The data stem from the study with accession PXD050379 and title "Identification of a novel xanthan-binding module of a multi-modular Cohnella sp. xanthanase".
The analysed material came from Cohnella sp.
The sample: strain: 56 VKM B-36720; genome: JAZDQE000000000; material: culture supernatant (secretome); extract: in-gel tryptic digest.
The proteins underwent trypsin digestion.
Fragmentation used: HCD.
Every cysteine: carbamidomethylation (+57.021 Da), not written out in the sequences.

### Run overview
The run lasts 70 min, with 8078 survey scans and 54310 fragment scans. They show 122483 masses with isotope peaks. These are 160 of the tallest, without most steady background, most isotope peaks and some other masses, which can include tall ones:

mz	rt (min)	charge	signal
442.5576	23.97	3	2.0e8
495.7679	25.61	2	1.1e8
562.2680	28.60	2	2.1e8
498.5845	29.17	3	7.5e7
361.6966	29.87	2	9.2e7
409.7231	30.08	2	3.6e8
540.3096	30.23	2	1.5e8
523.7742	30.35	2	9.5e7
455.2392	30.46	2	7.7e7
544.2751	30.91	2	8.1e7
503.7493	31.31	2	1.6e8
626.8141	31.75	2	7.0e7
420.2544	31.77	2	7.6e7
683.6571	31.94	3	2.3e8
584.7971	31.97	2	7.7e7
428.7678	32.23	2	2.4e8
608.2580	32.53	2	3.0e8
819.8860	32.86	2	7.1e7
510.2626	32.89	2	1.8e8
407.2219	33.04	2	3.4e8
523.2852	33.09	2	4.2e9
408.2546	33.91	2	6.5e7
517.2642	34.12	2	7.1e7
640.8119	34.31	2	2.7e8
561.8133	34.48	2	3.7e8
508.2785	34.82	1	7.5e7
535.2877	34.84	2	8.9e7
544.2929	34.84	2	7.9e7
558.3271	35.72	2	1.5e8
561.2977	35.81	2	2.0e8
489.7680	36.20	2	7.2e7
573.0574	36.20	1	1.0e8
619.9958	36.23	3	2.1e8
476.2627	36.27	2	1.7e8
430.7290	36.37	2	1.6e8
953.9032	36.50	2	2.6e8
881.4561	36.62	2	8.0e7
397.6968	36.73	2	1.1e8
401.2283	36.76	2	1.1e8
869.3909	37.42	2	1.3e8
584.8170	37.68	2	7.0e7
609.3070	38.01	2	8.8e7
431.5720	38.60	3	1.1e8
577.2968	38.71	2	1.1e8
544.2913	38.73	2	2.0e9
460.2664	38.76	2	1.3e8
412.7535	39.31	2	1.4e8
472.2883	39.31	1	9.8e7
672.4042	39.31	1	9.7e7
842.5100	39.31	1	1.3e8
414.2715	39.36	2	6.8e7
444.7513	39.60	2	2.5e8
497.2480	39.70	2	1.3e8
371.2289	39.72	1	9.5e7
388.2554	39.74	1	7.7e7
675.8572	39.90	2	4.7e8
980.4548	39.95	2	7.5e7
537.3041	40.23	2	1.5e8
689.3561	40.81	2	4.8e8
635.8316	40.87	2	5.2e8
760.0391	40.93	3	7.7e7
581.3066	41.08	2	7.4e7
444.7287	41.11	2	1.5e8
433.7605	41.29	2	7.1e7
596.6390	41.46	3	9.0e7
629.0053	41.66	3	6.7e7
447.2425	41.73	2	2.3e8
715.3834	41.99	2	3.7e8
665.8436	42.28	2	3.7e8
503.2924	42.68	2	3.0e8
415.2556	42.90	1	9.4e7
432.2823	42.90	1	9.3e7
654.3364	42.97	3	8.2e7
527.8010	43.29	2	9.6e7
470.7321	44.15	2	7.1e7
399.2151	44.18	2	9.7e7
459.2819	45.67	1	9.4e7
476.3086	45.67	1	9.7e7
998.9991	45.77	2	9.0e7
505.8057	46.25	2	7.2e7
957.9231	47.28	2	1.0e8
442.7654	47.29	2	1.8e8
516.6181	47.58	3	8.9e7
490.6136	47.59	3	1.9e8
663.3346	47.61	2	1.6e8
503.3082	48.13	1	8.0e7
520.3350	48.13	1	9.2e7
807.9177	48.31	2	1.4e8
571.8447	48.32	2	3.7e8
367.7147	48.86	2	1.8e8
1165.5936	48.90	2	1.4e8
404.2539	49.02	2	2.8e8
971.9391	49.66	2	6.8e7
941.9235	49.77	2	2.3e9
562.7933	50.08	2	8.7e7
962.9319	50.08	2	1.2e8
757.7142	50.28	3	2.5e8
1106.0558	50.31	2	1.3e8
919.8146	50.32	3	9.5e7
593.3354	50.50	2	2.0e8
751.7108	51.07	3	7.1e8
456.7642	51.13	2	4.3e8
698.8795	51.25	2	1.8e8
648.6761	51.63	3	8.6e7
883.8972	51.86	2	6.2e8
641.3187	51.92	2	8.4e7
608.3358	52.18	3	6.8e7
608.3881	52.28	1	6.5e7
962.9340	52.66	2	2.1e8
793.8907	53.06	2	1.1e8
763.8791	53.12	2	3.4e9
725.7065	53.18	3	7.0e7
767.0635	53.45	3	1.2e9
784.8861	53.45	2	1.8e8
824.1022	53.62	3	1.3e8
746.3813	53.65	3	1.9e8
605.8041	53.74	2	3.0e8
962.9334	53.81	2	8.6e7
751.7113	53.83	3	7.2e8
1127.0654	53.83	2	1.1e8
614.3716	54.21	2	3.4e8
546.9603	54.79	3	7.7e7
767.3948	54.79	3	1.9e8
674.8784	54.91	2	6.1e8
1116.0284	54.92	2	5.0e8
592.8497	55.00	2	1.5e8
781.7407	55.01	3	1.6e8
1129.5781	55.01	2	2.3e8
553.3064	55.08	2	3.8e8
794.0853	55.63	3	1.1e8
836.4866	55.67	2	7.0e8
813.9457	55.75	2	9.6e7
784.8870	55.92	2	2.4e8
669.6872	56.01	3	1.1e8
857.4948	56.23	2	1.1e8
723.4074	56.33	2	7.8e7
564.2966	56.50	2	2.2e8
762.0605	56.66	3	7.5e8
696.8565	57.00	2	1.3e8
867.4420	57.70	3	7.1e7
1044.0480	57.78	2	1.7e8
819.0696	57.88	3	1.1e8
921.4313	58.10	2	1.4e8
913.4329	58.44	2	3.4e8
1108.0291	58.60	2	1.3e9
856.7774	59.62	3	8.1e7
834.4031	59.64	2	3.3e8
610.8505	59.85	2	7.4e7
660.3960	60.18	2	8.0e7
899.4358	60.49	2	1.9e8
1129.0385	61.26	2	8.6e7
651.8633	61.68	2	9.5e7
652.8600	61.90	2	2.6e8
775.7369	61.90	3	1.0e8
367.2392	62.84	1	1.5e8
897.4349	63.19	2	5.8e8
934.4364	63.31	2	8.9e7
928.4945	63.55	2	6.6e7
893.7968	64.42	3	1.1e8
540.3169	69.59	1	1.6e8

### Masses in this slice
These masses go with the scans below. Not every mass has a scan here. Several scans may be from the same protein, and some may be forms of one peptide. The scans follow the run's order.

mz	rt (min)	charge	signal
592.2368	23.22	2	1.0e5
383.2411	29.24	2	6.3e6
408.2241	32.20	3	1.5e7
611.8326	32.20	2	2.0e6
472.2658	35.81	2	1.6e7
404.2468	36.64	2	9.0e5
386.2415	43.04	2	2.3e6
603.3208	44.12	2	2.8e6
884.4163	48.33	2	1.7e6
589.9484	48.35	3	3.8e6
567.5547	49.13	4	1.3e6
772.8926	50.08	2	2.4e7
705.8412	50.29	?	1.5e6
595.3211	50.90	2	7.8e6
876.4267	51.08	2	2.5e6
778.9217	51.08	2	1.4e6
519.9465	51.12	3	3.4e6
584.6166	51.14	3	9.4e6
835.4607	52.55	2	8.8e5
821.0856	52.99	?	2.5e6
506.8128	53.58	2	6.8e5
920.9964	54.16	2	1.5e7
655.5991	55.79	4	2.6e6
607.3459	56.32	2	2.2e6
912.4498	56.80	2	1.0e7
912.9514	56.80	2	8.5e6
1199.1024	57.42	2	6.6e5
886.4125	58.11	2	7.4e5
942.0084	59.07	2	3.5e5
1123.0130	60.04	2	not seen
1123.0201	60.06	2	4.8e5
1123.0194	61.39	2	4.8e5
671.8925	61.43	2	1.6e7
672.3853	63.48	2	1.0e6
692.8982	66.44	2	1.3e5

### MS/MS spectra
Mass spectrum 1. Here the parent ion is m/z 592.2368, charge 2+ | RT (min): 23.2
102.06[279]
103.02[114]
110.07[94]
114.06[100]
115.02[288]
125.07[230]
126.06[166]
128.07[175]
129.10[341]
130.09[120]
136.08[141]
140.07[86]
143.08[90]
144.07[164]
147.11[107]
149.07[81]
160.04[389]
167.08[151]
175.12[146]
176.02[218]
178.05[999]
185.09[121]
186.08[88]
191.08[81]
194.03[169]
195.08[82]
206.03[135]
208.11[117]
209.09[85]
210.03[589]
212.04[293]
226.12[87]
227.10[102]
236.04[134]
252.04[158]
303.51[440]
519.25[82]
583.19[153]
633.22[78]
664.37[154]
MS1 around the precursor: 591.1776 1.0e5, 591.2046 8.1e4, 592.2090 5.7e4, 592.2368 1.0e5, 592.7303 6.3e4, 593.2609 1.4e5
Top hit: unknown

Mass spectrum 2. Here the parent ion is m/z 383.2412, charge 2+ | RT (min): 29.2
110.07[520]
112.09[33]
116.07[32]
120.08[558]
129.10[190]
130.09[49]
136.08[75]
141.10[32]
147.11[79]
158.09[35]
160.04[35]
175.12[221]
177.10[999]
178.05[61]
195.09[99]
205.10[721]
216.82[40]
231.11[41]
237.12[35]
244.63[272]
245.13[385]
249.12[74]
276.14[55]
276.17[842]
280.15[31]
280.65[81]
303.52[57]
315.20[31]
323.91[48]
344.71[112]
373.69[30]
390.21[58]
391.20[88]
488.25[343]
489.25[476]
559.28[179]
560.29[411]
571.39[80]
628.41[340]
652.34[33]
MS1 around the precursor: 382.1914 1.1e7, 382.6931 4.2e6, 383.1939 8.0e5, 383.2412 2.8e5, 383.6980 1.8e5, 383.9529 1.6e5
Top hit: HGALIVR, probability 95%
Fragment annotation: 175.12 y1+, 571.39 y5+, 628.41 y6+, 195.09 b2+, 158.09 y1-NH3+, 110.07 imm(H), 112.09 imm(R-NH3)

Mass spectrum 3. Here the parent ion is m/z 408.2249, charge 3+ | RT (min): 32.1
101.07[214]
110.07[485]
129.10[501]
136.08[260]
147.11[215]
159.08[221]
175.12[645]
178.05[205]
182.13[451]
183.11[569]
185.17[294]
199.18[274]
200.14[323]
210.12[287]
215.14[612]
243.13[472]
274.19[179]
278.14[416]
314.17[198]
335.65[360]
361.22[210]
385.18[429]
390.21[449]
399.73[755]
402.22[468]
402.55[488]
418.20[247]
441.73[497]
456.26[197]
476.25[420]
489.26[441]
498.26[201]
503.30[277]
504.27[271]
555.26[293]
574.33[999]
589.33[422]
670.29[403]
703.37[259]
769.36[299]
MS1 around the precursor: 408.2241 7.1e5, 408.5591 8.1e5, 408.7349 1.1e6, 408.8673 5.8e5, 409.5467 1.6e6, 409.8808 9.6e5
Top hit: QVILVDHNER, probability 99%
Fragment annotation: 175.12 y1+, 418.20 y3+, 555.26 y4+, 278.14 y4++, 670.29 y5+, 335.65 y5++, 769.36 y6+, 385.18 y6++, 441.73 y7++, 498.26 y8++, 489.26 y8-H2O++, 210.12 b2-H2O+, 101.07 a1+, 200.14 a2+, 402.22 prec-H2O+++, 402.55 prec-NH3+++, 110.07 imm(H)

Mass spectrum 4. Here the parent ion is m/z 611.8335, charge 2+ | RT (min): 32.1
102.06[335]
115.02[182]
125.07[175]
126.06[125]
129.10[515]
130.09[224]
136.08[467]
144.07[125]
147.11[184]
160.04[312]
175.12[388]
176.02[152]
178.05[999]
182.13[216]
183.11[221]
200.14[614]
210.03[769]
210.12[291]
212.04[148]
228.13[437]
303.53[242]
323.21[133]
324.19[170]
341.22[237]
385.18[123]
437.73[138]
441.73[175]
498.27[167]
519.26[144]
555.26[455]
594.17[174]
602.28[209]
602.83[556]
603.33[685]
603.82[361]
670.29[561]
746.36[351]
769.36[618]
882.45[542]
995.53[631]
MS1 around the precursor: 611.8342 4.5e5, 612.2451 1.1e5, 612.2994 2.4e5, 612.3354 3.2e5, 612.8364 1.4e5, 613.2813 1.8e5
Same neutral mass as scan 3, in a different charge state and at about the same time. The peaks in common include scan 3's y1+, y4+, y5+, y6+, y6++, y7++ and y8++.
Top hit: QVILVDHNER, probability 99%
Fragment annotation: 175.12 y1+, 555.26 y4+, 670.29 y5+, 769.36 y6+, 385.18 y6++, 882.45 y7+, 441.73 y7++, 995.53 y8+, 498.27 y8++, 228.13 b2+, 341.22 b3+, 210.12 b2-H2O+, 323.21 b3-H2O+, 324.19 b3-NH3+, 200.14 a2+, 602.83 prec-H2O++, 102.06 imm(E), 603.33 prec-H2O++ 13C

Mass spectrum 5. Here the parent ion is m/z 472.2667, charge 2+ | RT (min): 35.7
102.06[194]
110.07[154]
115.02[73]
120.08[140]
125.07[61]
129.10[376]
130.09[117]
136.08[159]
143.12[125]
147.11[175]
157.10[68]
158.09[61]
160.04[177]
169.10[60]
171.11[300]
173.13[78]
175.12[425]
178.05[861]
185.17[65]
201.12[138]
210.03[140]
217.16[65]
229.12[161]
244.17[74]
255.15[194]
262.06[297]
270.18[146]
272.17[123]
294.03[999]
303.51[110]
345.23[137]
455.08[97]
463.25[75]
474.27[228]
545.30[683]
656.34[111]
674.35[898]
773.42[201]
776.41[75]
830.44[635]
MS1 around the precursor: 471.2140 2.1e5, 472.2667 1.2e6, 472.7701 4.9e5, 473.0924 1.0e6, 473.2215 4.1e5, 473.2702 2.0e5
Top hit: LGVEAEAVR, probability 99%
Fragment annotation: 175.12 y1+, 345.23 y3+, 474.27 y4+, 545.30 y5+, 674.35 y6+, 773.42 y7+, 830.44 y8+, 171.11 b2+, 270.18 b3+, 158.09 y1-NH3+, 656.34 y6-H2O+, 143.12 a2+, 129.10 GV-CO internal, 157.10 GV internal, 201.12 VE-CO internal, 229.12 VE internal, 102.06 imm(E)

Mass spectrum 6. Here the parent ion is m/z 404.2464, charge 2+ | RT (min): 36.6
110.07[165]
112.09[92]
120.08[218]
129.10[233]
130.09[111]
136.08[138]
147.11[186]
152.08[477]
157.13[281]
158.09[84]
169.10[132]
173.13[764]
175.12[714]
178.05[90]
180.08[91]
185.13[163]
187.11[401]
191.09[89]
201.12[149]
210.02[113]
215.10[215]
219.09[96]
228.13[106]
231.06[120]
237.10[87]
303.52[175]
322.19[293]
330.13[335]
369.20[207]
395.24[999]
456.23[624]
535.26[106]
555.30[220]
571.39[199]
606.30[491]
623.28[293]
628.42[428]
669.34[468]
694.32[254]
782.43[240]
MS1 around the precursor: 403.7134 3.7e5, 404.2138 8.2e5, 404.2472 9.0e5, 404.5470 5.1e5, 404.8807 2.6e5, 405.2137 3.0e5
Relative to scan 2, this peptide measures about 42.01 Da heavier. The peaks in common include scan 2's y1+, y5+ and y6+. Moved by the same mass: scan 2's b2+ to 237.10.
Top hit: [+42.0106]-HGALIVR, probability 85%
Fragment annotation: 175.12 y1+, 571.39 y5+, 628.42 y6+, 180.08 b1+, 237.10 b2+, 158.09 y1-NH3+, 219.09 b2-H2O+, 152.08 a1+, 395.24 prec-H2O++, 110.07 imm(H), 112.09 imm(R-NH3)

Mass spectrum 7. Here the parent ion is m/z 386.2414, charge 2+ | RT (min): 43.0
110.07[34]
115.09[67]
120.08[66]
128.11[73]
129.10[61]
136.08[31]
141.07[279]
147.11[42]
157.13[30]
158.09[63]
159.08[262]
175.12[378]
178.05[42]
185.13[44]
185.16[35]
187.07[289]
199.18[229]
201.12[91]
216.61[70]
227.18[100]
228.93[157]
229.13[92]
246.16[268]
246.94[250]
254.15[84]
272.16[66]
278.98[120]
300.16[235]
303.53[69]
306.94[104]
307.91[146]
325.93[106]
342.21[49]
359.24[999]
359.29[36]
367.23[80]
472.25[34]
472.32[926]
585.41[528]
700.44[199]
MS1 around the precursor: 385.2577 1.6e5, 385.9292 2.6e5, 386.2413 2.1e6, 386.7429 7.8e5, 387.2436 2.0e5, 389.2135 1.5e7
Top hit: AVELLAR, probability 95%
Fragment annotation: 175.12 y1+, 246.16 y2+, 359.24 y3+, 472.32 y4+, 700.44 y6+, 300.16 b3+, 158.09 y1-NH3+, 229.13 y2-NH3+, 272.16 a3+, 157.13 LA-CO internal, 185.13 LA internal, 199.18 LL-CO internal, 227.18 LL internal

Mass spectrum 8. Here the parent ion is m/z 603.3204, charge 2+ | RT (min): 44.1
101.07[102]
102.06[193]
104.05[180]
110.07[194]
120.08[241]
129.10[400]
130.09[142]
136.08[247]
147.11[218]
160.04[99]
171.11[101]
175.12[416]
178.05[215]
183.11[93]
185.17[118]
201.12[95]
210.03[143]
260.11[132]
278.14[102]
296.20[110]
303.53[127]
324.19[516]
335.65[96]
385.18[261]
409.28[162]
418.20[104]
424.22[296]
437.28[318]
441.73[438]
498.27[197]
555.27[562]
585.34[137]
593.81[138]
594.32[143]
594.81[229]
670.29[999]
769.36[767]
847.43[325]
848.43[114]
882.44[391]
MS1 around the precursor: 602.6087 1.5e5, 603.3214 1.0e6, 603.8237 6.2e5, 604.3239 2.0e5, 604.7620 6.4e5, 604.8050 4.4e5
Against scan 4, the neutral mass is about 17.03 Da lighter. Recurring here: that scan's y1+, y4+, y5+, y6+, y6++, y7+, y7++ and y8++. Shifted by that mass: scan 4's b3+ to 324.19.
Top hit: [-17.0265]-QVILVDHNER, probability 99%
Fragment annotation: 175.12 y1+, 418.20 y3+, 555.27 y4+, 670.29 y5+, 335.65 y5++, 769.36 y6+, 385.18 y6++, 882.44 y7+, 441.73 y7++, 498.27 y8++, 324.19 b3+, 437.28 b4+, 183.11 a2+, 296.20 a3+, 409.28 a4+, 101.07 imm(Q), 102.06 imm(E), 110.07 imm(H)

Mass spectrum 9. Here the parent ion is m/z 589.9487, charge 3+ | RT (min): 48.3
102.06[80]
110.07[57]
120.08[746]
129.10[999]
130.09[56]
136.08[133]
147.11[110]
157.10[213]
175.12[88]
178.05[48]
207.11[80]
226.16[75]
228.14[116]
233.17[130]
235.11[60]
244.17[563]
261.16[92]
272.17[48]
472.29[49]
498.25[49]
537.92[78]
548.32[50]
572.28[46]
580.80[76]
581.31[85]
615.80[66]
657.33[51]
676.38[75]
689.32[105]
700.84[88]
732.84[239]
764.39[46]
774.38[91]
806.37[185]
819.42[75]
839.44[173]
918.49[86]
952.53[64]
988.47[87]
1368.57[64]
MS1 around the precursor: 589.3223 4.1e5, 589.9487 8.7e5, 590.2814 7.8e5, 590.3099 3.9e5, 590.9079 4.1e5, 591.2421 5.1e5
Top hit: GVFSM[+15.9949]ELSHYEEVPK, probability 99%
Fragment annotation: 147.11 y1+, 244.17 y2+, 764.39 y6+, 988.47 y8+, 615.80 y10++, 689.32 y11++, 732.84 y12++, 806.37 y13++, 537.92 y13+++, 157.10 b2+, 130.09 y1-NH3+, 226.16 y2-H2O+, 657.33 y11-CH4SO++, 700.84 y12-CH4SO++, 774.38 y13-CH4SO++, 129.10 a2+, 207.11 FS-CO internal, 235.11 FS internal, 102.06 imm(E), 110.07 imm(H), 120.08 imm(F), 136.08 imm(Y)

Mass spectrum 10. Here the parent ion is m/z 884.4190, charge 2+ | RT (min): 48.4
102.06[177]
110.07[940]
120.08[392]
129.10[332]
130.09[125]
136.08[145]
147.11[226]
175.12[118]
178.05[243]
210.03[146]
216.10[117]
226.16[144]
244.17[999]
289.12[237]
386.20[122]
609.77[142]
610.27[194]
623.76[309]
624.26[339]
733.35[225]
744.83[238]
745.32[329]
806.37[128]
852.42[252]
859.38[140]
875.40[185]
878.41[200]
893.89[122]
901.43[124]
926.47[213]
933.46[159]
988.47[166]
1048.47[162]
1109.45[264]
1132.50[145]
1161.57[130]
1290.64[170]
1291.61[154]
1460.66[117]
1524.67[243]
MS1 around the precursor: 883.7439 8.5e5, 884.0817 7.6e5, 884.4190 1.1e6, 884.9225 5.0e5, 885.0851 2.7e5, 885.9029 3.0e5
The same neutral mass as scan 9, at another charge and at about the same time. Recurring here: scan 9's y1+, y2+, y8+ and y13++.
Top hit: GVFSM[+15.9949]ELSHYEEVPK, probability 90%
Fragment annotation: 147.11 y1+, 244.17 y2+, 988.47 y8+, 806.37 y13++, 1524.67 b13+, 130.09 y1-NH3+, 226.16 y2-H2O+, 129.10 a2+, 852.42 prec-CH4SO++, 102.06 imm(E), 110.07 imm(H), 120.08 imm(F), 136.08 imm(Y)

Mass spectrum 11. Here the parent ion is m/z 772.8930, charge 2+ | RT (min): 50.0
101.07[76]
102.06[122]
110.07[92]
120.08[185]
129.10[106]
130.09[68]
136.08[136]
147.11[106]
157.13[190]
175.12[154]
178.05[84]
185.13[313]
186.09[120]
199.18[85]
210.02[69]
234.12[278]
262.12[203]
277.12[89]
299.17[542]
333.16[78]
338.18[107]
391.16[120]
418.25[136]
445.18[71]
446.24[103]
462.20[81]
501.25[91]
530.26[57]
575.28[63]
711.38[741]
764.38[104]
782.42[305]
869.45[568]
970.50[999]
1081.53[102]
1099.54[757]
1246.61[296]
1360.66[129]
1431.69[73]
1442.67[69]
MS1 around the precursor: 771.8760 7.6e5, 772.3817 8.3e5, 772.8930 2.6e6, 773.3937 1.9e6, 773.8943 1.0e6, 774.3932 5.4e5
Top hit: IANFETSAPLYYR, probability 99%
Fragment annotation: 175.12 y1+, 338.18 y2+, 501.25 y3+, 711.38 y5+, 782.42 y6+, 869.45 y7+, 970.50 y8+, 1099.54 y9+, 1246.61 y10+, 1360.66 y11+, 1431.69 y12+, 185.13 b2+, 299.17 b3+, 446.24 b4+, 1081.53 y9-H2O+, 157.13 a2+, 418.25 a4+, 764.38 prec-NH3++, 186.09 AN internal, 234.12 NF-CO internal, 262.12 NF internal, 277.12 FE internal, 333.16 ANF internal, 391.16 NFE internal, 462.20 ANFE internal, 102.06 imm(E), 120.08 imm(F), 136.08 imm(Y)

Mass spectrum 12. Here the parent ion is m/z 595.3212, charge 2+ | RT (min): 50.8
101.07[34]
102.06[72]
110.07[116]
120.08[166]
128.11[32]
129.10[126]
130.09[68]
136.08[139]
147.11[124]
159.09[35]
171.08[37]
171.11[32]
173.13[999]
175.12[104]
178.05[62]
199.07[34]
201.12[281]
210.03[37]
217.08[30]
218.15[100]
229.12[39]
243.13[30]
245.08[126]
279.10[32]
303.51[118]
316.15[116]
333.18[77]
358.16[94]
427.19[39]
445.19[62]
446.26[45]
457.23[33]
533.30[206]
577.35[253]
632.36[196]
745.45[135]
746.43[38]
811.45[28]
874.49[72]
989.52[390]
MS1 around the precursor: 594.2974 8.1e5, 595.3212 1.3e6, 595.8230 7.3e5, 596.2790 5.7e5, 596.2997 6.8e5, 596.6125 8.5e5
Top hit: SIDELVSLDAK, probability 99%
Fragment annotation: 147.11 y1+, 218.15 y2+, 333.18 y3+, 446.26 y4+, 533.30 y5+, 632.36 y6+, 745.45 y7+, 874.49 y8+, 989.52 y9+, 201.12 b2+, 316.15 b3+, 445.19 b4+, 129.10 y1-H2O+, 130.09 y1-NH3+, 427.19 b4-H2O+, 173.13 a2+, 217.08 DE-CO internal, 229.12 ID internal, 243.13 EL internal, 245.08 DE internal, 358.16 IDE internal, 457.23 DELV internal, 102.06 imm(E)

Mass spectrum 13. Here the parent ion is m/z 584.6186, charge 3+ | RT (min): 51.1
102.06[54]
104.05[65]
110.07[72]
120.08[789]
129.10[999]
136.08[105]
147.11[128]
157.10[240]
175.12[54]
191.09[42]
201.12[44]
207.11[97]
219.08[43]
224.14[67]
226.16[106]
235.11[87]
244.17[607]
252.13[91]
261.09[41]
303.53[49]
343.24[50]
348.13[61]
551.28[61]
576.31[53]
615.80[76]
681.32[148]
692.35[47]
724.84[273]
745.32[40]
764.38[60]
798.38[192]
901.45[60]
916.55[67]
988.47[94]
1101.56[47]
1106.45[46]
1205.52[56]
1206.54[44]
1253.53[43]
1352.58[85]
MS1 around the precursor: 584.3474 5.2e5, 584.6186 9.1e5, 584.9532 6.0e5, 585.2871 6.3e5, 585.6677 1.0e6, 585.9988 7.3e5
Relative to scan 10, the neutral mass is about 15.99 Da lighter. The peaks in common include that scan's y1+ and y2+. Moved by the same mass, divided by the ion's charge: that scan's y13++ to 798.38.
Top hit: GVFSMELSHYEEVPK, probability 99%
Fragment annotation: 147.11 y1+, 244.17 y2+, 343.24 y3+, 764.38 y6+, 901.45 y7+, 1101.56 y9+, 551.28 y9++, 615.80 y10++, 681.32 y11++, 724.84 y12++, 798.38 y13++, 157.10 b2+, 226.16 y2-H2O+, 129.10 a2+, 191.09 SM-CO internal, 201.12 LS internal, 207.11 FS-CO internal, 219.08 SM internal, 235.11 FS internal, 261.09 ME internal, 102.06 imm(E), 104.05 imm(M), 110.07 imm(H), 120.08 imm(F), 136.08 imm(Y)

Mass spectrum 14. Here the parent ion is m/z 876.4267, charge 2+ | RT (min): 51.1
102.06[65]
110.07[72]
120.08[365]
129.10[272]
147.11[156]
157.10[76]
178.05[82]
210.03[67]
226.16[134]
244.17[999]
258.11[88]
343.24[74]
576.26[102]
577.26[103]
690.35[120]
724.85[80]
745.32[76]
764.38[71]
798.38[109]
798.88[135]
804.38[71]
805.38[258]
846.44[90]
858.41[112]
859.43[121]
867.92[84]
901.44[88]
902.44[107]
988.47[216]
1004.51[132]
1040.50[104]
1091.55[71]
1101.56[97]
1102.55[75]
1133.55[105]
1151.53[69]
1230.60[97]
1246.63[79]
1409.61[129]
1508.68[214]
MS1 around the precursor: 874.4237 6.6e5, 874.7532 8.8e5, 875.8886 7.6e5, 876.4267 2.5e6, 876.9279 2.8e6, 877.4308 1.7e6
The same neutral mass as scan 13, in a different charge state and at about the same time. Shared peaks include scan 13's b2+, y1+, y2+, y3+, y7+, y9+, y12++ and y13++.
Top hit: GVFSMELSHYEEVPK, probability 99%
Fragment annotation: 147.11 y1+, 244.17 y2+, 343.24 y3+, 901.44 y7+, 1101.56 y9+, 1230.60 y10+, 724.85 y12++, 798.38 y13++, 157.10 b2+, 988.47 b9+, 1151.53 b10+, 576.26 b10++, 1409.61 b12+, 1508.68 b13+, 226.16 y2-H2O+, 129.10 a2+, 867.92 prec-NH3++, 102.06 imm(E), 110.07 imm(H), 120.08 imm(F), 798.88 y13++ 13C

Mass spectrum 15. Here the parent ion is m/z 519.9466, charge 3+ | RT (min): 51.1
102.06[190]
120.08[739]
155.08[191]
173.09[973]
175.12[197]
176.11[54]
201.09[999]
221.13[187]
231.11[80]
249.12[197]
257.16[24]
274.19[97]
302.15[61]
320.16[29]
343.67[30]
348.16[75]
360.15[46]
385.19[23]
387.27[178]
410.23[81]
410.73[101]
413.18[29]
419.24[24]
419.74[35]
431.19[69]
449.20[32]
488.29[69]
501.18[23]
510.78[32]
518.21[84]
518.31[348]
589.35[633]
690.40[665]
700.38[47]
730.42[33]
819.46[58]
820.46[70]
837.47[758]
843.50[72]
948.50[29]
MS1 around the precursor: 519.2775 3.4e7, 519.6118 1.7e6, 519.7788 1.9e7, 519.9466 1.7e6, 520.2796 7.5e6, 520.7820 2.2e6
Top hit: DKCNPVLLEPIMK with an M+1 precursor, probability 60%
Fragment annotation: 488.29 y4+, 730.42 y6+, 843.50 y7+, 518.21 b4+, 501.18 b4-NH3+, 102.06 imm(E)

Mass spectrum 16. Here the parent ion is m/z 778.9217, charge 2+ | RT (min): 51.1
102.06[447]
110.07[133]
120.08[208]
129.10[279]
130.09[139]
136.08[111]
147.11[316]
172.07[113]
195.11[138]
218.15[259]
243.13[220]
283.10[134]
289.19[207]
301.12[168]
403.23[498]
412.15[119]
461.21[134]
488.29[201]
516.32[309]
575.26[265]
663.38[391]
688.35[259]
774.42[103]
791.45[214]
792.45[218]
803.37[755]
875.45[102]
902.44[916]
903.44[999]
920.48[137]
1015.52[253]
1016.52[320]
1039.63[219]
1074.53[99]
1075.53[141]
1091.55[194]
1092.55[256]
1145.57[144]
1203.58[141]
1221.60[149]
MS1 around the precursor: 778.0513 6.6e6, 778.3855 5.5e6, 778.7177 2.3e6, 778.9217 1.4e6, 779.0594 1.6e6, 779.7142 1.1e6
Top hit: DKCNPVLLEPIMK, probability 90%
Fragment annotation: 147.11 y1+, 488.29 y4+, 1039.63 y9+, 129.10 y1-H2O+, 130.09 y1-NH3+, 102.06 imm(E)

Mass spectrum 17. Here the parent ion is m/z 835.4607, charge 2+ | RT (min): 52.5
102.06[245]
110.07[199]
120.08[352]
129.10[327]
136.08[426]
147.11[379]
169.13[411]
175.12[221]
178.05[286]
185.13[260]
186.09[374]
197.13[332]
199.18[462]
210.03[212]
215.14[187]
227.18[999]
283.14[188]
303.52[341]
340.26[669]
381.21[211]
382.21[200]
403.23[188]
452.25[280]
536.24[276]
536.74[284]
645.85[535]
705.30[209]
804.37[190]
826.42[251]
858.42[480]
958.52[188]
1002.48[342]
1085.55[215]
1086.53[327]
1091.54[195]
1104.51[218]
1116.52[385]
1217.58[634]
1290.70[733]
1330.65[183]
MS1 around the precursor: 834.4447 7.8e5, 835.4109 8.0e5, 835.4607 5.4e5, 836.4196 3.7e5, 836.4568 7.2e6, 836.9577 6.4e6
Top hit: LLLLTNGSPDLQEEK, probability 99%
Fragment annotation: 147.11 y1+, 858.42 y7+, 1002.48 y9+, 1116.52 y10+, 1217.58 y11+, 1330.65 y12+, 227.18 b2+, 340.26 b3+, 129.10 y1-H2O+, 199.18 a2+, 102.06 imm(E)

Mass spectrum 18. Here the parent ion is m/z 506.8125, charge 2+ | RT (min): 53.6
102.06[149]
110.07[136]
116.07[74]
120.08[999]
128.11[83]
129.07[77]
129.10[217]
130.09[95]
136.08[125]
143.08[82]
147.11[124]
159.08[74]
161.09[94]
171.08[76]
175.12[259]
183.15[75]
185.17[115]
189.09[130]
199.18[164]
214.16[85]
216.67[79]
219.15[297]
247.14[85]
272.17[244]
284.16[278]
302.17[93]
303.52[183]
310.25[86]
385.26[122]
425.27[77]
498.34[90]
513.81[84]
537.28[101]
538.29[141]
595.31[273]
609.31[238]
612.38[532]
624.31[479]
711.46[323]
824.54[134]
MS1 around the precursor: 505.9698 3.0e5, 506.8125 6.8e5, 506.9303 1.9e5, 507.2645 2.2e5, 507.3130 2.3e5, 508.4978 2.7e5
Top hit: STLVNLIPR, probability 98%
Fragment annotation: 175.12 y1+, 272.17 y2+, 385.26 y3+, 498.34 y4+, 612.38 y5+, 711.46 y6+, 824.54 y7+, 189.09 b2+, 302.17 b3+, 171.08 b2-H2O+, 284.16 b3-H2O+, 161.09 a2+

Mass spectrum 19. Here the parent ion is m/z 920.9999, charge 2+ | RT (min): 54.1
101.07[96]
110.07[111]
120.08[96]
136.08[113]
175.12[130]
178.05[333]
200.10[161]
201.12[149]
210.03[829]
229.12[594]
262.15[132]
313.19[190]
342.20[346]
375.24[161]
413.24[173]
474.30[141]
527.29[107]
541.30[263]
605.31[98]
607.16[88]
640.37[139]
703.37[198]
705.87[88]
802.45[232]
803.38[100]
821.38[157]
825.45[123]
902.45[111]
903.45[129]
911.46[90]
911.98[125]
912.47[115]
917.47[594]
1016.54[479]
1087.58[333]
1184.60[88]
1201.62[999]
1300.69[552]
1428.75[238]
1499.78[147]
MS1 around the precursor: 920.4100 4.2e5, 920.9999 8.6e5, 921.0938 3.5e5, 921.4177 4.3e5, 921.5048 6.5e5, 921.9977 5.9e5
Top hit: VEIAQVNAVDVNDVLSR, probability 99%
Fragment annotation: 175.12 y1+, 262.15 y2+, 375.24 y3+, 474.30 y4+, 703.37 y6+, 802.45 y7+, 917.47 y8+, 1016.54 y9+, 1087.58 y10+, 1201.62 y11+, 1300.69 y12+, 1428.75 y13+, 1499.78 y14+, 229.12 b2+, 342.20 b3+, 413.24 b4+, 541.30 b5+, 640.37 b6+, 825.45 b8+, 1184.60 y11-NH3+, 705.87 y13-H2O++, 201.12 a2+, 200.10 AQ internal, 313.19 IAQ internal, 101.07 imm(Q)

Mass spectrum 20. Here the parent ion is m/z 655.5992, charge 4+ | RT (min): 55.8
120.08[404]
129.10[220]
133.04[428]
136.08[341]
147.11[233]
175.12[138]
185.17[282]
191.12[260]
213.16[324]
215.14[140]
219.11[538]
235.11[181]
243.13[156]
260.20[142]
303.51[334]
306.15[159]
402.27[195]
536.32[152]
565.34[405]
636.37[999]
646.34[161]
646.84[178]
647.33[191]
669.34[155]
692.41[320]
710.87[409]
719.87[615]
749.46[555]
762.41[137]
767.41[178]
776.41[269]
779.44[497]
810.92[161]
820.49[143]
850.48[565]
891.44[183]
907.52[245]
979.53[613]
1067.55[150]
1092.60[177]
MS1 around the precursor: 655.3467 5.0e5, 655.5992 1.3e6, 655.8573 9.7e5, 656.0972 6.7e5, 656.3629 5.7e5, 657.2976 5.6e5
Top hit: VLIFGHKNPDTDTICSAIAYAALK with an M+1 precursor, probability 99%
Fragment annotation: 147.11 y1+, 260.20 y2+, 402.27 y4+, 565.34 y5+, 636.37 y6+, 749.46 y7+, 820.49 y8+, 907.52 y9+, 1067.55 y10+, 213.16 b2+, 669.34 b12++, 719.87 b13++, 776.41 b14++, 129.10 y1-H2O+, 710.87 b13-H2O++, 767.41 b14-H2O++, 891.44 b16-NH3++, 185.17 a2+, 215.14 TI internal, 235.11 AY internal, 306.15 AYA internal, 120.08 imm(F), 133.04 imm(C(cam)), 136.08 imm(Y)

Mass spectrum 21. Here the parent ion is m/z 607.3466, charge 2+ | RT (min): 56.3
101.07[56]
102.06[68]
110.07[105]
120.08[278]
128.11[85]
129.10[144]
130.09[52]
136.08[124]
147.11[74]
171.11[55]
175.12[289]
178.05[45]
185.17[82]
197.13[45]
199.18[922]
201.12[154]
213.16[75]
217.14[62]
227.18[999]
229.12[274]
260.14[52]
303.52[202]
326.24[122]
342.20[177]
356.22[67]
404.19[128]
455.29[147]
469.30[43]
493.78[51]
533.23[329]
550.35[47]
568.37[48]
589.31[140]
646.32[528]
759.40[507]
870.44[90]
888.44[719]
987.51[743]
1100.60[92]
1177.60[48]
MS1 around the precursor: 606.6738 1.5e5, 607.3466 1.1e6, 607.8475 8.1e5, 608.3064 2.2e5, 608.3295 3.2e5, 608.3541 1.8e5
Top hit: LLVELLENDR, probability 99%
Fragment annotation: 175.12 y1+, 404.19 y3+, 533.23 y4+, 646.32 y5+, 759.40 y6+, 888.44 y7+, 987.51 y8+, 1100.60 y9+, 227.18 b2+, 326.24 b3+, 455.29 b4+, 568.37 b5+, 870.44 y7-H2O+, 199.18 a2+, 185.17 LV-CO internal, 201.12 VE-CO internal, 213.16 LV internal, 229.12 VE internal, 342.20 LVE internal, 356.22 ELL internal, 102.06 imm(E)

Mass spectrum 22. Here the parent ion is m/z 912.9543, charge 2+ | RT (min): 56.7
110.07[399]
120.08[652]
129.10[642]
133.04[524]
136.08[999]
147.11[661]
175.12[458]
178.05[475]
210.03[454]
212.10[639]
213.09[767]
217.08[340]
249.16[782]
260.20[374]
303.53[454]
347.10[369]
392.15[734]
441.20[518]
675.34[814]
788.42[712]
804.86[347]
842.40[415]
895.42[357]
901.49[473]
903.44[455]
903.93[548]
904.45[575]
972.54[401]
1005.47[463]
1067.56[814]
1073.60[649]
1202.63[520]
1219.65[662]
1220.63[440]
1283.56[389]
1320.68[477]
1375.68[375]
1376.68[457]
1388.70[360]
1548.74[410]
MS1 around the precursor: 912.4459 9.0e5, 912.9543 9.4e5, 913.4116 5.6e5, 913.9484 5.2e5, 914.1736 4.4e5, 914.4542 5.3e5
Top hit: NPDTDTICSAIAYAALK with an M+1 precursor, probability 60%
Fragment annotation: 147.11 y1+, 260.20 y2+, 1067.56 y10+, 212.10 b2+, 129.10 y1-H2O+, 903.44 prec-H2O++, 903.93 prec-NH3++, 133.04 imm(C(cam)), 136.08 imm(Y)

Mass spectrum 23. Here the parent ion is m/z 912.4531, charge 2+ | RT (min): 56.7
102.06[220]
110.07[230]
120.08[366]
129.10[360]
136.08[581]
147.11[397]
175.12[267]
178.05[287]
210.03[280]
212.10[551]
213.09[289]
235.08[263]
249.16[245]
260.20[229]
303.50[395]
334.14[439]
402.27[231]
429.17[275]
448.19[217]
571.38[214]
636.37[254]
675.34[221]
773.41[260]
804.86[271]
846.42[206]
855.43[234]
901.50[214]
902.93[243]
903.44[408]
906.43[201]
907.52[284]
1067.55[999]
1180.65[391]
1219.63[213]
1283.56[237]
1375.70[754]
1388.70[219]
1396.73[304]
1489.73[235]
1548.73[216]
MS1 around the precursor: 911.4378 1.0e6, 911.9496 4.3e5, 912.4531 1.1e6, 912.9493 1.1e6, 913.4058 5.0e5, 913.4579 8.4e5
Top hit: NPDTDTICSAIAYAALK, probability 99%
Fragment annotation: 147.11 y1+, 260.20 y2+, 402.27 y4+, 636.37 y6+, 907.52 y9+, 1067.55 y10+, 1180.65 y11+, 1396.73 y13+, 855.43 y16++, 212.10 b2+, 129.10 y1-H2O+, 846.42 y16-H2O++, 903.44 prec-H2O++, 429.17 PDTD internal, 136.08 imm(Y)

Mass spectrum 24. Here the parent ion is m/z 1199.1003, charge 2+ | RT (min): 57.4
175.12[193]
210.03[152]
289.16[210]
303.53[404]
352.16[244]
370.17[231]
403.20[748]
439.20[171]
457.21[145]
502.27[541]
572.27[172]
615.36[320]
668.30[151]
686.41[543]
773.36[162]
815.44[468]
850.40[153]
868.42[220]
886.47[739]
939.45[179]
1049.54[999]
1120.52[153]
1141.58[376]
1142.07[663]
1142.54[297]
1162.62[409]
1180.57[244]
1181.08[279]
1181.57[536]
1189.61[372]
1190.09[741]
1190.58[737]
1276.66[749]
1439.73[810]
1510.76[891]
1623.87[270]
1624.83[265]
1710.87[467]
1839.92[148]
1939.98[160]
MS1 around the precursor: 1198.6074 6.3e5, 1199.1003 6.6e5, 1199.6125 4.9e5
Top hit: GGPGTSTQSLAYNIYAEALVNNR with an M+1 precursor, probability 99%
Fragment annotation: 175.12 y1+, 289.16 y2+, 403.20 y3+, 502.27 y4+, 615.36 y5+, 686.41 y6+, 815.44 y7+, 886.47 y8+, 1049.54 y9+, 1162.62 y10+, 1276.66 y11+, 1439.73 y12+, 1510.76 y13+, 1623.87 y14+, 1710.87 y15+, 1939.98 y17+, 1141.58 y21++, 370.17 b5+, 457.21 b6+, 773.36 b9+, 1120.52 b12+, 352.16 b5-H2O+, 439.20 b6-H2O+, 668.30 b8-H2O+, 868.42 b10-H2O+, 939.45 b11-H2O+, 1189.61 prec-H2O++, 1190.09 prec-NH3++, 572.27 PGTSTQ internal, 1142.07 y21++ 13C

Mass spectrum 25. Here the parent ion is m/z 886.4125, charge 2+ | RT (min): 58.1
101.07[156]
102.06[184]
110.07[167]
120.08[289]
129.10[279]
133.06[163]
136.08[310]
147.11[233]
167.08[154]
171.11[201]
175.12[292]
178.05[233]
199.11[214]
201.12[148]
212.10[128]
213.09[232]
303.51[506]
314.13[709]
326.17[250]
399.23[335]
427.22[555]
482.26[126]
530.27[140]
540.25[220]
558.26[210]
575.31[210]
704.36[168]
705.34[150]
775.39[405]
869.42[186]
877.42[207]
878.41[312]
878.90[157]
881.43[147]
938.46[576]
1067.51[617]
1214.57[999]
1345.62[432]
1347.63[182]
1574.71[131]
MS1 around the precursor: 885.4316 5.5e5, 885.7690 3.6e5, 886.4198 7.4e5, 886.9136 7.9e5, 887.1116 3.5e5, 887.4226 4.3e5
Top hit: TPDLMFEYAETAVER, probability 99%
Fragment annotation: 175.12 y1+, 575.31 y5+, 704.36 y6+, 775.39 y7+, 938.46 y8+, 1067.51 y9+, 1214.57 y10+, 1345.62 y11+, 199.11 b2+, 314.13 b3+, 427.22 b4+, 558.26 b5+, 540.25 b5-H2O+, 171.11 a2+, 399.23 a4+, 530.27 a5+, 877.42 prec-H2O++, 213.09 PD internal, 326.17 PDL internal, 102.06 imm(E), 120.08 imm(F), 136.08 imm(Y)

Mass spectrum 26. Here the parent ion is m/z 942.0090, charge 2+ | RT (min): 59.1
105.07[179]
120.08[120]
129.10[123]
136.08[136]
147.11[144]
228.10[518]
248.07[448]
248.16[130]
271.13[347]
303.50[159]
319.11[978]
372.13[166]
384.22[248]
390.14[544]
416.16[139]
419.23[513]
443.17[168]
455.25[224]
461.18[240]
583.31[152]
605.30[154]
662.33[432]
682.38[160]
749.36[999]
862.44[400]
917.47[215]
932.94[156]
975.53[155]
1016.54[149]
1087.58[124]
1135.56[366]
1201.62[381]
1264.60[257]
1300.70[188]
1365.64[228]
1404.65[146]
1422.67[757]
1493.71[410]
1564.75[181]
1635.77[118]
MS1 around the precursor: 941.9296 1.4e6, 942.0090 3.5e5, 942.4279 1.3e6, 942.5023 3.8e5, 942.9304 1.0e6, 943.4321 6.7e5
Against scan 19, the neutral mass is about 42.02 Da heavier. The peaks in common include that scan's y8+, y9+, y10+, y11+ and y12+. Shifted by that mass: scan 19's b2+ to 271.13, b3+ to 384.22, b4+ to 455.25, b5+ to 583.31, b6+ to 682.38.
Top hit: [+42.0106]-VEIAQVNAVDVNDVLSR, probability 85%
Fragment annotation: 917.47 y8+, 1016.54 y9+, 1087.58 y10+, 1201.62 y11+, 1300.70 y12+, 271.13 b2+, 384.22 b3+, 455.25 b4+, 583.31 b5+, 682.38 b6+, 862.44 y16-H2O++

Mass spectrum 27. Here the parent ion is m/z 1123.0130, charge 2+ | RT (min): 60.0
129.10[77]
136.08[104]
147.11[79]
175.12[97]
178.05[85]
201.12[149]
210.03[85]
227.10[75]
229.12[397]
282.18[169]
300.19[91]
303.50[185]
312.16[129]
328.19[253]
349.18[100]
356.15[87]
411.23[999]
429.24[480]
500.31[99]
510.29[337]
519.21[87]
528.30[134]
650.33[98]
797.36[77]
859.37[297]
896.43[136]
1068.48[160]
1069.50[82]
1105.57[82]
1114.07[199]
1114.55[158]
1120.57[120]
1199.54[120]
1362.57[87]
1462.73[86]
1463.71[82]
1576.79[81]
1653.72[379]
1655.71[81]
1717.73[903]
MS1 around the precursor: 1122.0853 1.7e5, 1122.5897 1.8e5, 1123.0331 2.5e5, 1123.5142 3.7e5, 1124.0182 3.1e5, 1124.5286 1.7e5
Top hit: VEVTVPEEYMGDVM[+15.9949]GMLSSR, probability 95%
Fragment annotation: 175.12 y1+, 349.18 y3+, 650.33 y6+, 797.36 y7+, 896.43 y8+, 1068.48 y10+, 1717.73 y15+, 859.37 y15++, 229.12 b2+, 328.19 b3+, 429.24 b4+, 528.30 b5+, 1653.72 y15-CH4SO+, 411.23 b4-H2O+, 510.29 b5-H2O+, 201.12 a2+, 300.19 a3+, 500.31 a5+, 227.10 PE internal, 356.15 PEE internal, 519.21 PEEY internal, 136.08 imm(Y)

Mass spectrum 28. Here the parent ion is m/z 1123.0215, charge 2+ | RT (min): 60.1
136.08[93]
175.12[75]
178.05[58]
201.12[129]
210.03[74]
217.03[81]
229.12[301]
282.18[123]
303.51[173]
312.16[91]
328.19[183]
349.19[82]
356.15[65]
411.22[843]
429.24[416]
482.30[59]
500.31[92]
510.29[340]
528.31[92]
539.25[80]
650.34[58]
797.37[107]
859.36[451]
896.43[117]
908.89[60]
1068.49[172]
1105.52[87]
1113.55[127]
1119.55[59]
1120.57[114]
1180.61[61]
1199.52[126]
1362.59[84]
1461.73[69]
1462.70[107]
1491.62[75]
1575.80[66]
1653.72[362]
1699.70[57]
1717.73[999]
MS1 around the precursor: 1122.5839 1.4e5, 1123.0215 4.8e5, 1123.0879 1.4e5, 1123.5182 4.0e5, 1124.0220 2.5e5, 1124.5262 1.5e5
Same precursor as scan 27 and at about the same time. Shared peaks include that scan's y1+, y3+, y6+, y7+, y8+, y10+, y15+ and y15++.
Top hit: VEVTVPEEYMGDVM[+15.9949]GMLSSR, probability 90% / VEVTVPEEYMGDVMGM[+15.9949]LSSR, probability 10%
Same sequence; the site is what is uncertain.
Fragment annotation, assuming the first: 175.12 y1+, 349.19 y3+, 650.34 y6+, 797.37 y7+, 896.43 y8+, 1068.49 y10+, 1199.52 y11+, 1362.59 y12+, 1491.62 y13+, 1717.73 y15+, 859.36 y15++, 908.89 y16++, 229.12 b2+, 328.19 b3+, 429.24 b4+, 528.31 b5+, 1653.72 y15-CH4SO+, 1699.70 y15-H2O+, 411.22 b4-H2O+, 510.29 b5-H2O+, 201.12 a2+, 500.31 a5+, 356.15 PEE internal, 136.08 imm(Y)

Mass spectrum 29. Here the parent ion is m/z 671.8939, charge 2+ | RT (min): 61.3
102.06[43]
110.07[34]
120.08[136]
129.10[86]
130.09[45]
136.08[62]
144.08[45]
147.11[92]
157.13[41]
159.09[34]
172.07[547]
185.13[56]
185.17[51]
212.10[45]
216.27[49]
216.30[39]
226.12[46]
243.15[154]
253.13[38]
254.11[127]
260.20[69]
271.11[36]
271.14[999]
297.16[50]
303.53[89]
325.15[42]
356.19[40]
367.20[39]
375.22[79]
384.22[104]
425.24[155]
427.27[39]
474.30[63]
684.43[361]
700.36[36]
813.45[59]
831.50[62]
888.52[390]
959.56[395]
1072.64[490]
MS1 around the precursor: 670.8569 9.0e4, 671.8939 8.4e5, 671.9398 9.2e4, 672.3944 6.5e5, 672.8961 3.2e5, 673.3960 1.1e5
Top hit: NGVLAGFPLVDIK, probability 99%
Fragment annotation: 147.11 y1+, 260.20 y2+, 375.22 y3+, 474.30 y4+, 684.43 y6+, 831.50 y7+, 888.52 y8+, 959.56 y9+, 1072.64 y10+, 172.07 b2+, 271.14 b3+, 384.22 b4+, 129.10 y1-H2O+, 130.09 y1-NH3+, 253.13 b3-H2O+, 254.11 b3-NH3+, 367.20 b4-NH3+, 144.08 a2+, 243.15 a3+, 157.13 LA-CO internal, 185.13 LA internal, 425.24 PLVD internal, 120.08 imm(F)

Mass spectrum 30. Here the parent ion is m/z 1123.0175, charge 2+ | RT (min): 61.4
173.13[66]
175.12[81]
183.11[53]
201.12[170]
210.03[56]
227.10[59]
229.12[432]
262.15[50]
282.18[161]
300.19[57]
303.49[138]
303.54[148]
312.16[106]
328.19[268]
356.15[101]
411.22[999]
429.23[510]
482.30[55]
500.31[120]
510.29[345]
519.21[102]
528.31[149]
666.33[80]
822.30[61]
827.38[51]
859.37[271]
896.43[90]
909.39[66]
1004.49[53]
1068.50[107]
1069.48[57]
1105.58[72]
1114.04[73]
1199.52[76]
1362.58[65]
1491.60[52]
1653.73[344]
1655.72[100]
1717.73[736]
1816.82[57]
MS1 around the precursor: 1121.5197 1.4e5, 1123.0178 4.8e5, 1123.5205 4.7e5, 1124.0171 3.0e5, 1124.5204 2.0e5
The same precursor as scan 28. A modification may sit on another residue here, which would move the fragments between the two sites. Shared peaks include that scan's b5+, y1+, y8+, y10+, y11+, y12+, y15+ and y15++.
Top hit: VEVTVPEEYMGDVMGM[+15.9949]LSSR, probability 95%
Fragment annotation: 175.12 y1+, 262.15 y2+, 666.33 y6+, 896.43 y8+, 1068.50 y10+, 1199.52 y11+, 1362.58 y12+, 1717.73 y15+, 859.37 y15++, 1816.82 y16+, 229.12 b2+, 328.19 b3+, 429.23 b4+, 528.31 b5+, 1004.49 y10-CH4SO+, 1653.73 y15-CH4SO+, 411.22 b4-H2O+, 510.29 b5-H2O+, 201.12 a2+, 300.19 a3+, 500.31 a5+, 227.10 PE internal, 356.15 PEE internal, 519.21 PEEY internal

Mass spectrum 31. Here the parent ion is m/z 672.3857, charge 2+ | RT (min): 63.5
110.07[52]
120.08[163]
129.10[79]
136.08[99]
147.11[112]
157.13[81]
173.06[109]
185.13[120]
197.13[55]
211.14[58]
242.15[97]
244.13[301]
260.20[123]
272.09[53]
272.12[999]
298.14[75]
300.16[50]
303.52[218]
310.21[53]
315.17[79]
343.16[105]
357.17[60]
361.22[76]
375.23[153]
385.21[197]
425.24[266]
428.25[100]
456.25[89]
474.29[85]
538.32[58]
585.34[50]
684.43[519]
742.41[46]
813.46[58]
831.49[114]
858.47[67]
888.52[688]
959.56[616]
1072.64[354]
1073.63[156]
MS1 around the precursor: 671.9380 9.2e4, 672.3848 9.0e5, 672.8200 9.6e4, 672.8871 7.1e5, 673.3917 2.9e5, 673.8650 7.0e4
Against scan 29, the neutral mass is about 0.98 Da heavier. Recurring here: scan 29's y2+, y3+, y4+, y6+, y7+, y8+, y9+ and y10+. Moved by the same mass: scan 29's b2+ to 173.06, b3+ to 272.12, b4+ to 385.21.
Top hit: N[+0.9840]GVLAGFPLVDIK, probability 98%
Fragment annotation: 147.11 y1+, 260.20 y2+, 375.23 y3+, 474.29 y4+, 684.43 y6+, 831.49 y7+, 888.52 y8+, 959.56 y9+, 1072.64 y10+, 173.06 b2+, 272.12 b3+, 385.21 b4+, 456.25 b5+, 129.10 y1-H2O+, 244.13 a3+, 428.25 a5+, 157.13 LA-CO internal, 185.13 LA internal, 211.14 PL internal, 242.15 LAG internal, 310.21 PLV internal, 425.24 PLVD internal, 538.32 PLVDI internal, 120.08 imm(F)

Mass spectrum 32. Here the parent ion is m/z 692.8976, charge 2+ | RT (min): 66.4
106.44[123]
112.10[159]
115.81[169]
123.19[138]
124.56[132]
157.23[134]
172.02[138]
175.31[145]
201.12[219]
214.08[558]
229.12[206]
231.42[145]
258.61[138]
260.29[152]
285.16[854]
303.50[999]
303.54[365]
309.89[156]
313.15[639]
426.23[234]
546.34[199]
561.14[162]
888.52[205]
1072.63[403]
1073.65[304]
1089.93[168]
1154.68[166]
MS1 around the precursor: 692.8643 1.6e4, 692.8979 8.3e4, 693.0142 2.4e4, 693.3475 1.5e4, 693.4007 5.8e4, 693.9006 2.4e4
Top hit: [+42.0106]-NGVLAGFPLVDIK, probability 40%
Fragment annotation: 888.52 y8+, 1072.63 y10+, 214.08 b2+, 313.15 b3+, 426.23 b4+, 1154.68 y11-NH3+, 285.16 a3+, 201.12 DI-CO internal, 229.12 DI internal

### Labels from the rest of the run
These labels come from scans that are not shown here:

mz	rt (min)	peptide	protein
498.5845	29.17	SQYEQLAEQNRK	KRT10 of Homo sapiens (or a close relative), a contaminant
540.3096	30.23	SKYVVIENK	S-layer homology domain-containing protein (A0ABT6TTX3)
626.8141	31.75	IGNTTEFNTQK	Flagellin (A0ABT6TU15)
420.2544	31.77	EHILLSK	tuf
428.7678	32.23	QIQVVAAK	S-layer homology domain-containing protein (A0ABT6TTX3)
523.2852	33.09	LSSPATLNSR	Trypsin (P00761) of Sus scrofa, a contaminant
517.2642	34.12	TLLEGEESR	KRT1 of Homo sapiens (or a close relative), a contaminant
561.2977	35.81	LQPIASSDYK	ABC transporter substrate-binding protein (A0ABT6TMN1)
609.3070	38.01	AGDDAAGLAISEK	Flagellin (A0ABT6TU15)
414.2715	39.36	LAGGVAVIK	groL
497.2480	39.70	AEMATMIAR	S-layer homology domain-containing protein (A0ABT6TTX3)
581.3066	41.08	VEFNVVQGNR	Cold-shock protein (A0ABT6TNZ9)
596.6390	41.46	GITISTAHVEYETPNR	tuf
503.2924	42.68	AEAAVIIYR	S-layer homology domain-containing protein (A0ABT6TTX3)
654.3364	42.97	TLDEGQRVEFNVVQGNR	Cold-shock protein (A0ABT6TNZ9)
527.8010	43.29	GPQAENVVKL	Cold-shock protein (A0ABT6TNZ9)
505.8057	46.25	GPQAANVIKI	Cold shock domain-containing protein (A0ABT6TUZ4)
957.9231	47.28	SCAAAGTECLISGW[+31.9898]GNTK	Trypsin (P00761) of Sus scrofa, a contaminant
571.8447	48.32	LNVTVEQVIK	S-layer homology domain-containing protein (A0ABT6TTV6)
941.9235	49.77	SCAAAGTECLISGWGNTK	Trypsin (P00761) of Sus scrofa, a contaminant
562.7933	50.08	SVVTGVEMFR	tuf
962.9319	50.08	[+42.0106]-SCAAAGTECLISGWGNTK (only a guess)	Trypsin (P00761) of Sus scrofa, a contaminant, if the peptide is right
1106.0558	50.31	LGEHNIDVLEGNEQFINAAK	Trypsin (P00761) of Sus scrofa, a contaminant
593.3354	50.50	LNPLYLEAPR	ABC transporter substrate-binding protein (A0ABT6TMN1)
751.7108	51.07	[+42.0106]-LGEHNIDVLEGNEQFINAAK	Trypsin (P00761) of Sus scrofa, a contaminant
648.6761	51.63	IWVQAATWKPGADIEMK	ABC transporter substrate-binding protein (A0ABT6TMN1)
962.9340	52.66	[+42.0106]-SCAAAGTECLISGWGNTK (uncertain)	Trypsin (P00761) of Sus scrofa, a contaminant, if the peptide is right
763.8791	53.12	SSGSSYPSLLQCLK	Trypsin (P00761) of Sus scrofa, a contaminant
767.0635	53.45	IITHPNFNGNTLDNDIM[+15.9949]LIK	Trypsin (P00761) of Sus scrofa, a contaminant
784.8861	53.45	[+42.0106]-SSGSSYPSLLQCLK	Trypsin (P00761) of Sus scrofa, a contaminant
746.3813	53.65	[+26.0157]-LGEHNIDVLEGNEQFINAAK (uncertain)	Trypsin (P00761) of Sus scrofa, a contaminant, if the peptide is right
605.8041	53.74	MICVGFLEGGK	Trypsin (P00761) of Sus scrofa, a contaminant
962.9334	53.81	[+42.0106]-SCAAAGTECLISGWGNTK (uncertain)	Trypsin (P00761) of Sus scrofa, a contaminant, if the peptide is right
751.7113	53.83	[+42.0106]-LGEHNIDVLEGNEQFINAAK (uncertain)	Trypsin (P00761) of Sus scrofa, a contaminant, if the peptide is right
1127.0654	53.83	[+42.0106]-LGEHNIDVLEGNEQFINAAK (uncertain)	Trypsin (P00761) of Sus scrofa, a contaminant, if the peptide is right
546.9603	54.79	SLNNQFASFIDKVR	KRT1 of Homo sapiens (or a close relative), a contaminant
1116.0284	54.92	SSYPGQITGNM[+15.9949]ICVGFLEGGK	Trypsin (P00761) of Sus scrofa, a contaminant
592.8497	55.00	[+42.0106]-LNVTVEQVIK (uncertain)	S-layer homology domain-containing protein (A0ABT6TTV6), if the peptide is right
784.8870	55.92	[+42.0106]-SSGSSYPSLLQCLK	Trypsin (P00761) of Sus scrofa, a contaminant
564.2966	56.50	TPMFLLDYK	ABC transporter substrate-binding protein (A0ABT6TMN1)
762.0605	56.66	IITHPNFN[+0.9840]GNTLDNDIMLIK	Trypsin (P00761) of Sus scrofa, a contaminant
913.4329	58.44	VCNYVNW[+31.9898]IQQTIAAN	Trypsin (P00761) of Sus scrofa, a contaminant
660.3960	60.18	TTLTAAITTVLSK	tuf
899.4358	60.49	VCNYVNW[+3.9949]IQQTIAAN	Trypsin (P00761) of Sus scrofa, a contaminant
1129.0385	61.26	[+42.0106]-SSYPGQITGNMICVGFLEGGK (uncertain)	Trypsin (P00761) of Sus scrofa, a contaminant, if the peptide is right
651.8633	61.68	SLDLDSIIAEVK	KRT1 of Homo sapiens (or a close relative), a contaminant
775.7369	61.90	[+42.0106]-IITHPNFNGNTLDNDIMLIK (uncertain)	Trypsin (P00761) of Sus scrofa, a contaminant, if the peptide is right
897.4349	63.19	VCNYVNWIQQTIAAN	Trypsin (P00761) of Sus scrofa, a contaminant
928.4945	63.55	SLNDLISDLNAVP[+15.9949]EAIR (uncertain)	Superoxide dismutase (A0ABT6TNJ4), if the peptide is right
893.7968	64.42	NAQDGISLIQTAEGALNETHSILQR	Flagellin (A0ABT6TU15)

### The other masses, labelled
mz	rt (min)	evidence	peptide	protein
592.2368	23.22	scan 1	unassigned	-
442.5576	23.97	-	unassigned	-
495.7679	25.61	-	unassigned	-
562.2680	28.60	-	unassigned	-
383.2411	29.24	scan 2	HGALIVR	fusA
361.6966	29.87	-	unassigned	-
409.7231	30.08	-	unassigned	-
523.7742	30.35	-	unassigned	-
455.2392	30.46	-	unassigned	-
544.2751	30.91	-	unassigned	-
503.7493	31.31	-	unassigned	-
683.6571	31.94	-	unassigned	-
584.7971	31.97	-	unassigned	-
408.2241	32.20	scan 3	QVILVDHNER	ppaC
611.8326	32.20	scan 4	QVILVDHNER	ppaC
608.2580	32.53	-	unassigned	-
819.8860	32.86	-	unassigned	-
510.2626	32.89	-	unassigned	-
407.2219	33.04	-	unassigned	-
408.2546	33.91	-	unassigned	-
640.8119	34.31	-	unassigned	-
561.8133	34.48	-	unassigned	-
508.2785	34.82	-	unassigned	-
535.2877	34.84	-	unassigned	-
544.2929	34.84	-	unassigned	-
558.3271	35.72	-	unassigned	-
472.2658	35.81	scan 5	LGVEAEAVR	ppaC
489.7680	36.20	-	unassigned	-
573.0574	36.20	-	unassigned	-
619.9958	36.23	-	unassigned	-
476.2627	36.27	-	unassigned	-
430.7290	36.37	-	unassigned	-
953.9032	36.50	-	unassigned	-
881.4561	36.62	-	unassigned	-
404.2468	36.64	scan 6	[+42.0106]-HGALIVR	fusA
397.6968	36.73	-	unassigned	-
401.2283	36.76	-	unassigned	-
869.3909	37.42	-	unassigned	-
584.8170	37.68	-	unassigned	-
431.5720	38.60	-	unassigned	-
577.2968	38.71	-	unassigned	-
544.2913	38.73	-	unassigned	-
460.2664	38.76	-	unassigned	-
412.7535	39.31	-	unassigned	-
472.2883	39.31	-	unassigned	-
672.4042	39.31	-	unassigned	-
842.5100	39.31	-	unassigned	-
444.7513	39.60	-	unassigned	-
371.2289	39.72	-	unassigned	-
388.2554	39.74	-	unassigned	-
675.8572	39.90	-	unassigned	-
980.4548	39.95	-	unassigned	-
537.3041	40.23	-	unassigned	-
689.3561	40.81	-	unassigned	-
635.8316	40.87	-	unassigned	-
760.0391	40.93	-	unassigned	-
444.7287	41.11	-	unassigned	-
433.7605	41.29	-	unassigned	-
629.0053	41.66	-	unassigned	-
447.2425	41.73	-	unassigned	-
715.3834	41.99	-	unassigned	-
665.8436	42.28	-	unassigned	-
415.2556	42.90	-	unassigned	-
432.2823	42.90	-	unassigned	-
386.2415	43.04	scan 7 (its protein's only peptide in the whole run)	AVELLAR	Transposase (A0ABT6TAH0) (rests on one peptide)
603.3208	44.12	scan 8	[-17.0265]-QVILVDHNER	ppaC
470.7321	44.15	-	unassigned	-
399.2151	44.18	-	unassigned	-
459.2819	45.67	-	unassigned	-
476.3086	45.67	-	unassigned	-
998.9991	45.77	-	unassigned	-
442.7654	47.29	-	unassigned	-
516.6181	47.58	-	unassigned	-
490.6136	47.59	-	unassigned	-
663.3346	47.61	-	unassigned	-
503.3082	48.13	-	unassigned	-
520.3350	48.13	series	probably an ethoxylated polymer, one of a series 44.026 Da apart in neutral mass	-
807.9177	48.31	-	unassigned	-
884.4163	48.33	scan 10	GVFSM[+15.9949]ELSHYEEVPK	fusA
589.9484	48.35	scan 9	GVFSM[+15.9949]ELSHYEEVPK	fusA
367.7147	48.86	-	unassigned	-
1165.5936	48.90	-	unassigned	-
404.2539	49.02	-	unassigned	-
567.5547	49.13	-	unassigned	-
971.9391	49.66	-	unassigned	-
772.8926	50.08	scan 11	IANFETSAPLYYR	ppaC
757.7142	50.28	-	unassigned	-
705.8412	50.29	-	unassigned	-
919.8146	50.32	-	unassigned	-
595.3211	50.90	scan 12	SIDELVSLDAK	ppaC
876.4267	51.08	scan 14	GVFSMELSHYEEVPK	fusA
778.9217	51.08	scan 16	DKCNPVLLEPIMK	fusA
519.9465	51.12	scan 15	DKCNPVLLEPIMK with an M+1 precursor (uncertain)	fusA, if the peptide is right
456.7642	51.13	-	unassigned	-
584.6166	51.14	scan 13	GVFSMELSHYEEVPK	fusA
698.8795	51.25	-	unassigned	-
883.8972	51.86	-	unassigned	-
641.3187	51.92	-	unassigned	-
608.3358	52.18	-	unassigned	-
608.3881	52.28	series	probably an ethoxylated polymer, one of a series 44.026 Da apart in neutral mass	-
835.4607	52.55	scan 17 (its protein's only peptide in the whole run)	LLLLTNGSPDLQEEK	Phosphoserine phosphatase (A0ABT6TIE5) (rests on one peptide)
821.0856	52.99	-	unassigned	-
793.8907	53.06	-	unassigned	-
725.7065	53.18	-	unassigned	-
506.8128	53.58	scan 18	STLVNLIPR	ABC transporter ATP-binding protein (A0ABT6TEQ7)
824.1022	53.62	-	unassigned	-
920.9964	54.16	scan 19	VEIAQVNAVDVNDVLSR	ppaC
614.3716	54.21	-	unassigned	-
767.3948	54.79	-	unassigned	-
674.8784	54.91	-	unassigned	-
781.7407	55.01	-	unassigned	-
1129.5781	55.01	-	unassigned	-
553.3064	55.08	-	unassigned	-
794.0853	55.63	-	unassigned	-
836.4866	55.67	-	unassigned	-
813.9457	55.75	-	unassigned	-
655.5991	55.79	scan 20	VLIFGHKNPDTDTICSAIAYAALK with an M+1 precursor	ppaC
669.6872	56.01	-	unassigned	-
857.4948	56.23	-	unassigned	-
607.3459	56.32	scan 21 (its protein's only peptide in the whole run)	LLVELLENDR	VOC family protein (A0ABT6TNV5) (rests on one peptide)
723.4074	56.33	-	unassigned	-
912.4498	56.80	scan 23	NPDTDTICSAIAYAALK	ppaC
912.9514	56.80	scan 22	NPDTDTICSAIAYAALK with an M+1 precursor (uncertain)	ppaC, if the peptide is right
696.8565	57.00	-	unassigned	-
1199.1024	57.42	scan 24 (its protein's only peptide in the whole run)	GGPGTSTQSLAYNIYAEALVNNR with an M+1 precursor	Sugar ABC transporter permease (A0ABT6TNX6) (rests on one peptide)
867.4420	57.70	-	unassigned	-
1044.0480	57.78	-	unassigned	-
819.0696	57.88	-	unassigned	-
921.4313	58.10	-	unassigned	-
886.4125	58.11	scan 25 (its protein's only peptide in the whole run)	TPDLMFEYAETAVER	purE (rests on one peptide)
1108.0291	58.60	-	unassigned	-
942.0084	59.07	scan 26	[+42.0106]-VEIAQVNAVDVNDVLSR	ppaC
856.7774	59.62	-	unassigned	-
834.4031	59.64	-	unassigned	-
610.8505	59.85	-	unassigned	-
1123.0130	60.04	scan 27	VEVTVPEEYMGDVM[+15.9949]GMLSSR	fusA
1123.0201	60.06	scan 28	VEVTVPEEYMGDVM[+15.9949]GMLSSR (site uncertain)	fusA
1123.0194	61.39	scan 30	VEVTVPEEYMGDVMGM[+15.9949]LSSR	fusA
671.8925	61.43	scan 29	NGVLAGFPLVDIK	fusA
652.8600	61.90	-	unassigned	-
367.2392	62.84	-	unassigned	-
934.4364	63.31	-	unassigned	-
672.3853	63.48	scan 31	N[+0.9840]GVLAGFPLVDIK	fusA
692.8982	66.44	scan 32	[+42.0106]-NGVLAGFPLVDIK (only a guess)	fusA, if the peptide is right
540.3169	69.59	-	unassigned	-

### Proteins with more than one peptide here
- Scans 2, 6, 9, 10, 13, 14, 16, 27, 28, 29, 30 and 31: 5 peptides of Elongation factor G (fusA, A0ABT6T972, Cohnella hashimotonis). These scans cover residues 549-561, 592-624, 635-641 and 664-678 of its 691 residues. Scans 15 and 32 may belong here too.
- Scans 3, 4, 5, 8, 11, 12, 19, 20, 23 and 26: 7 peptides of Probable manganese-dependent inorganic pyrophosphatase (ppaC, A0ABT6TGX4, Cohnella hashimotonis). These scans cover residues 4-27, 30-38, 70-79, 100-112, 195-205 and 214-230 of its 310 residues. Scan 22 may belong here too.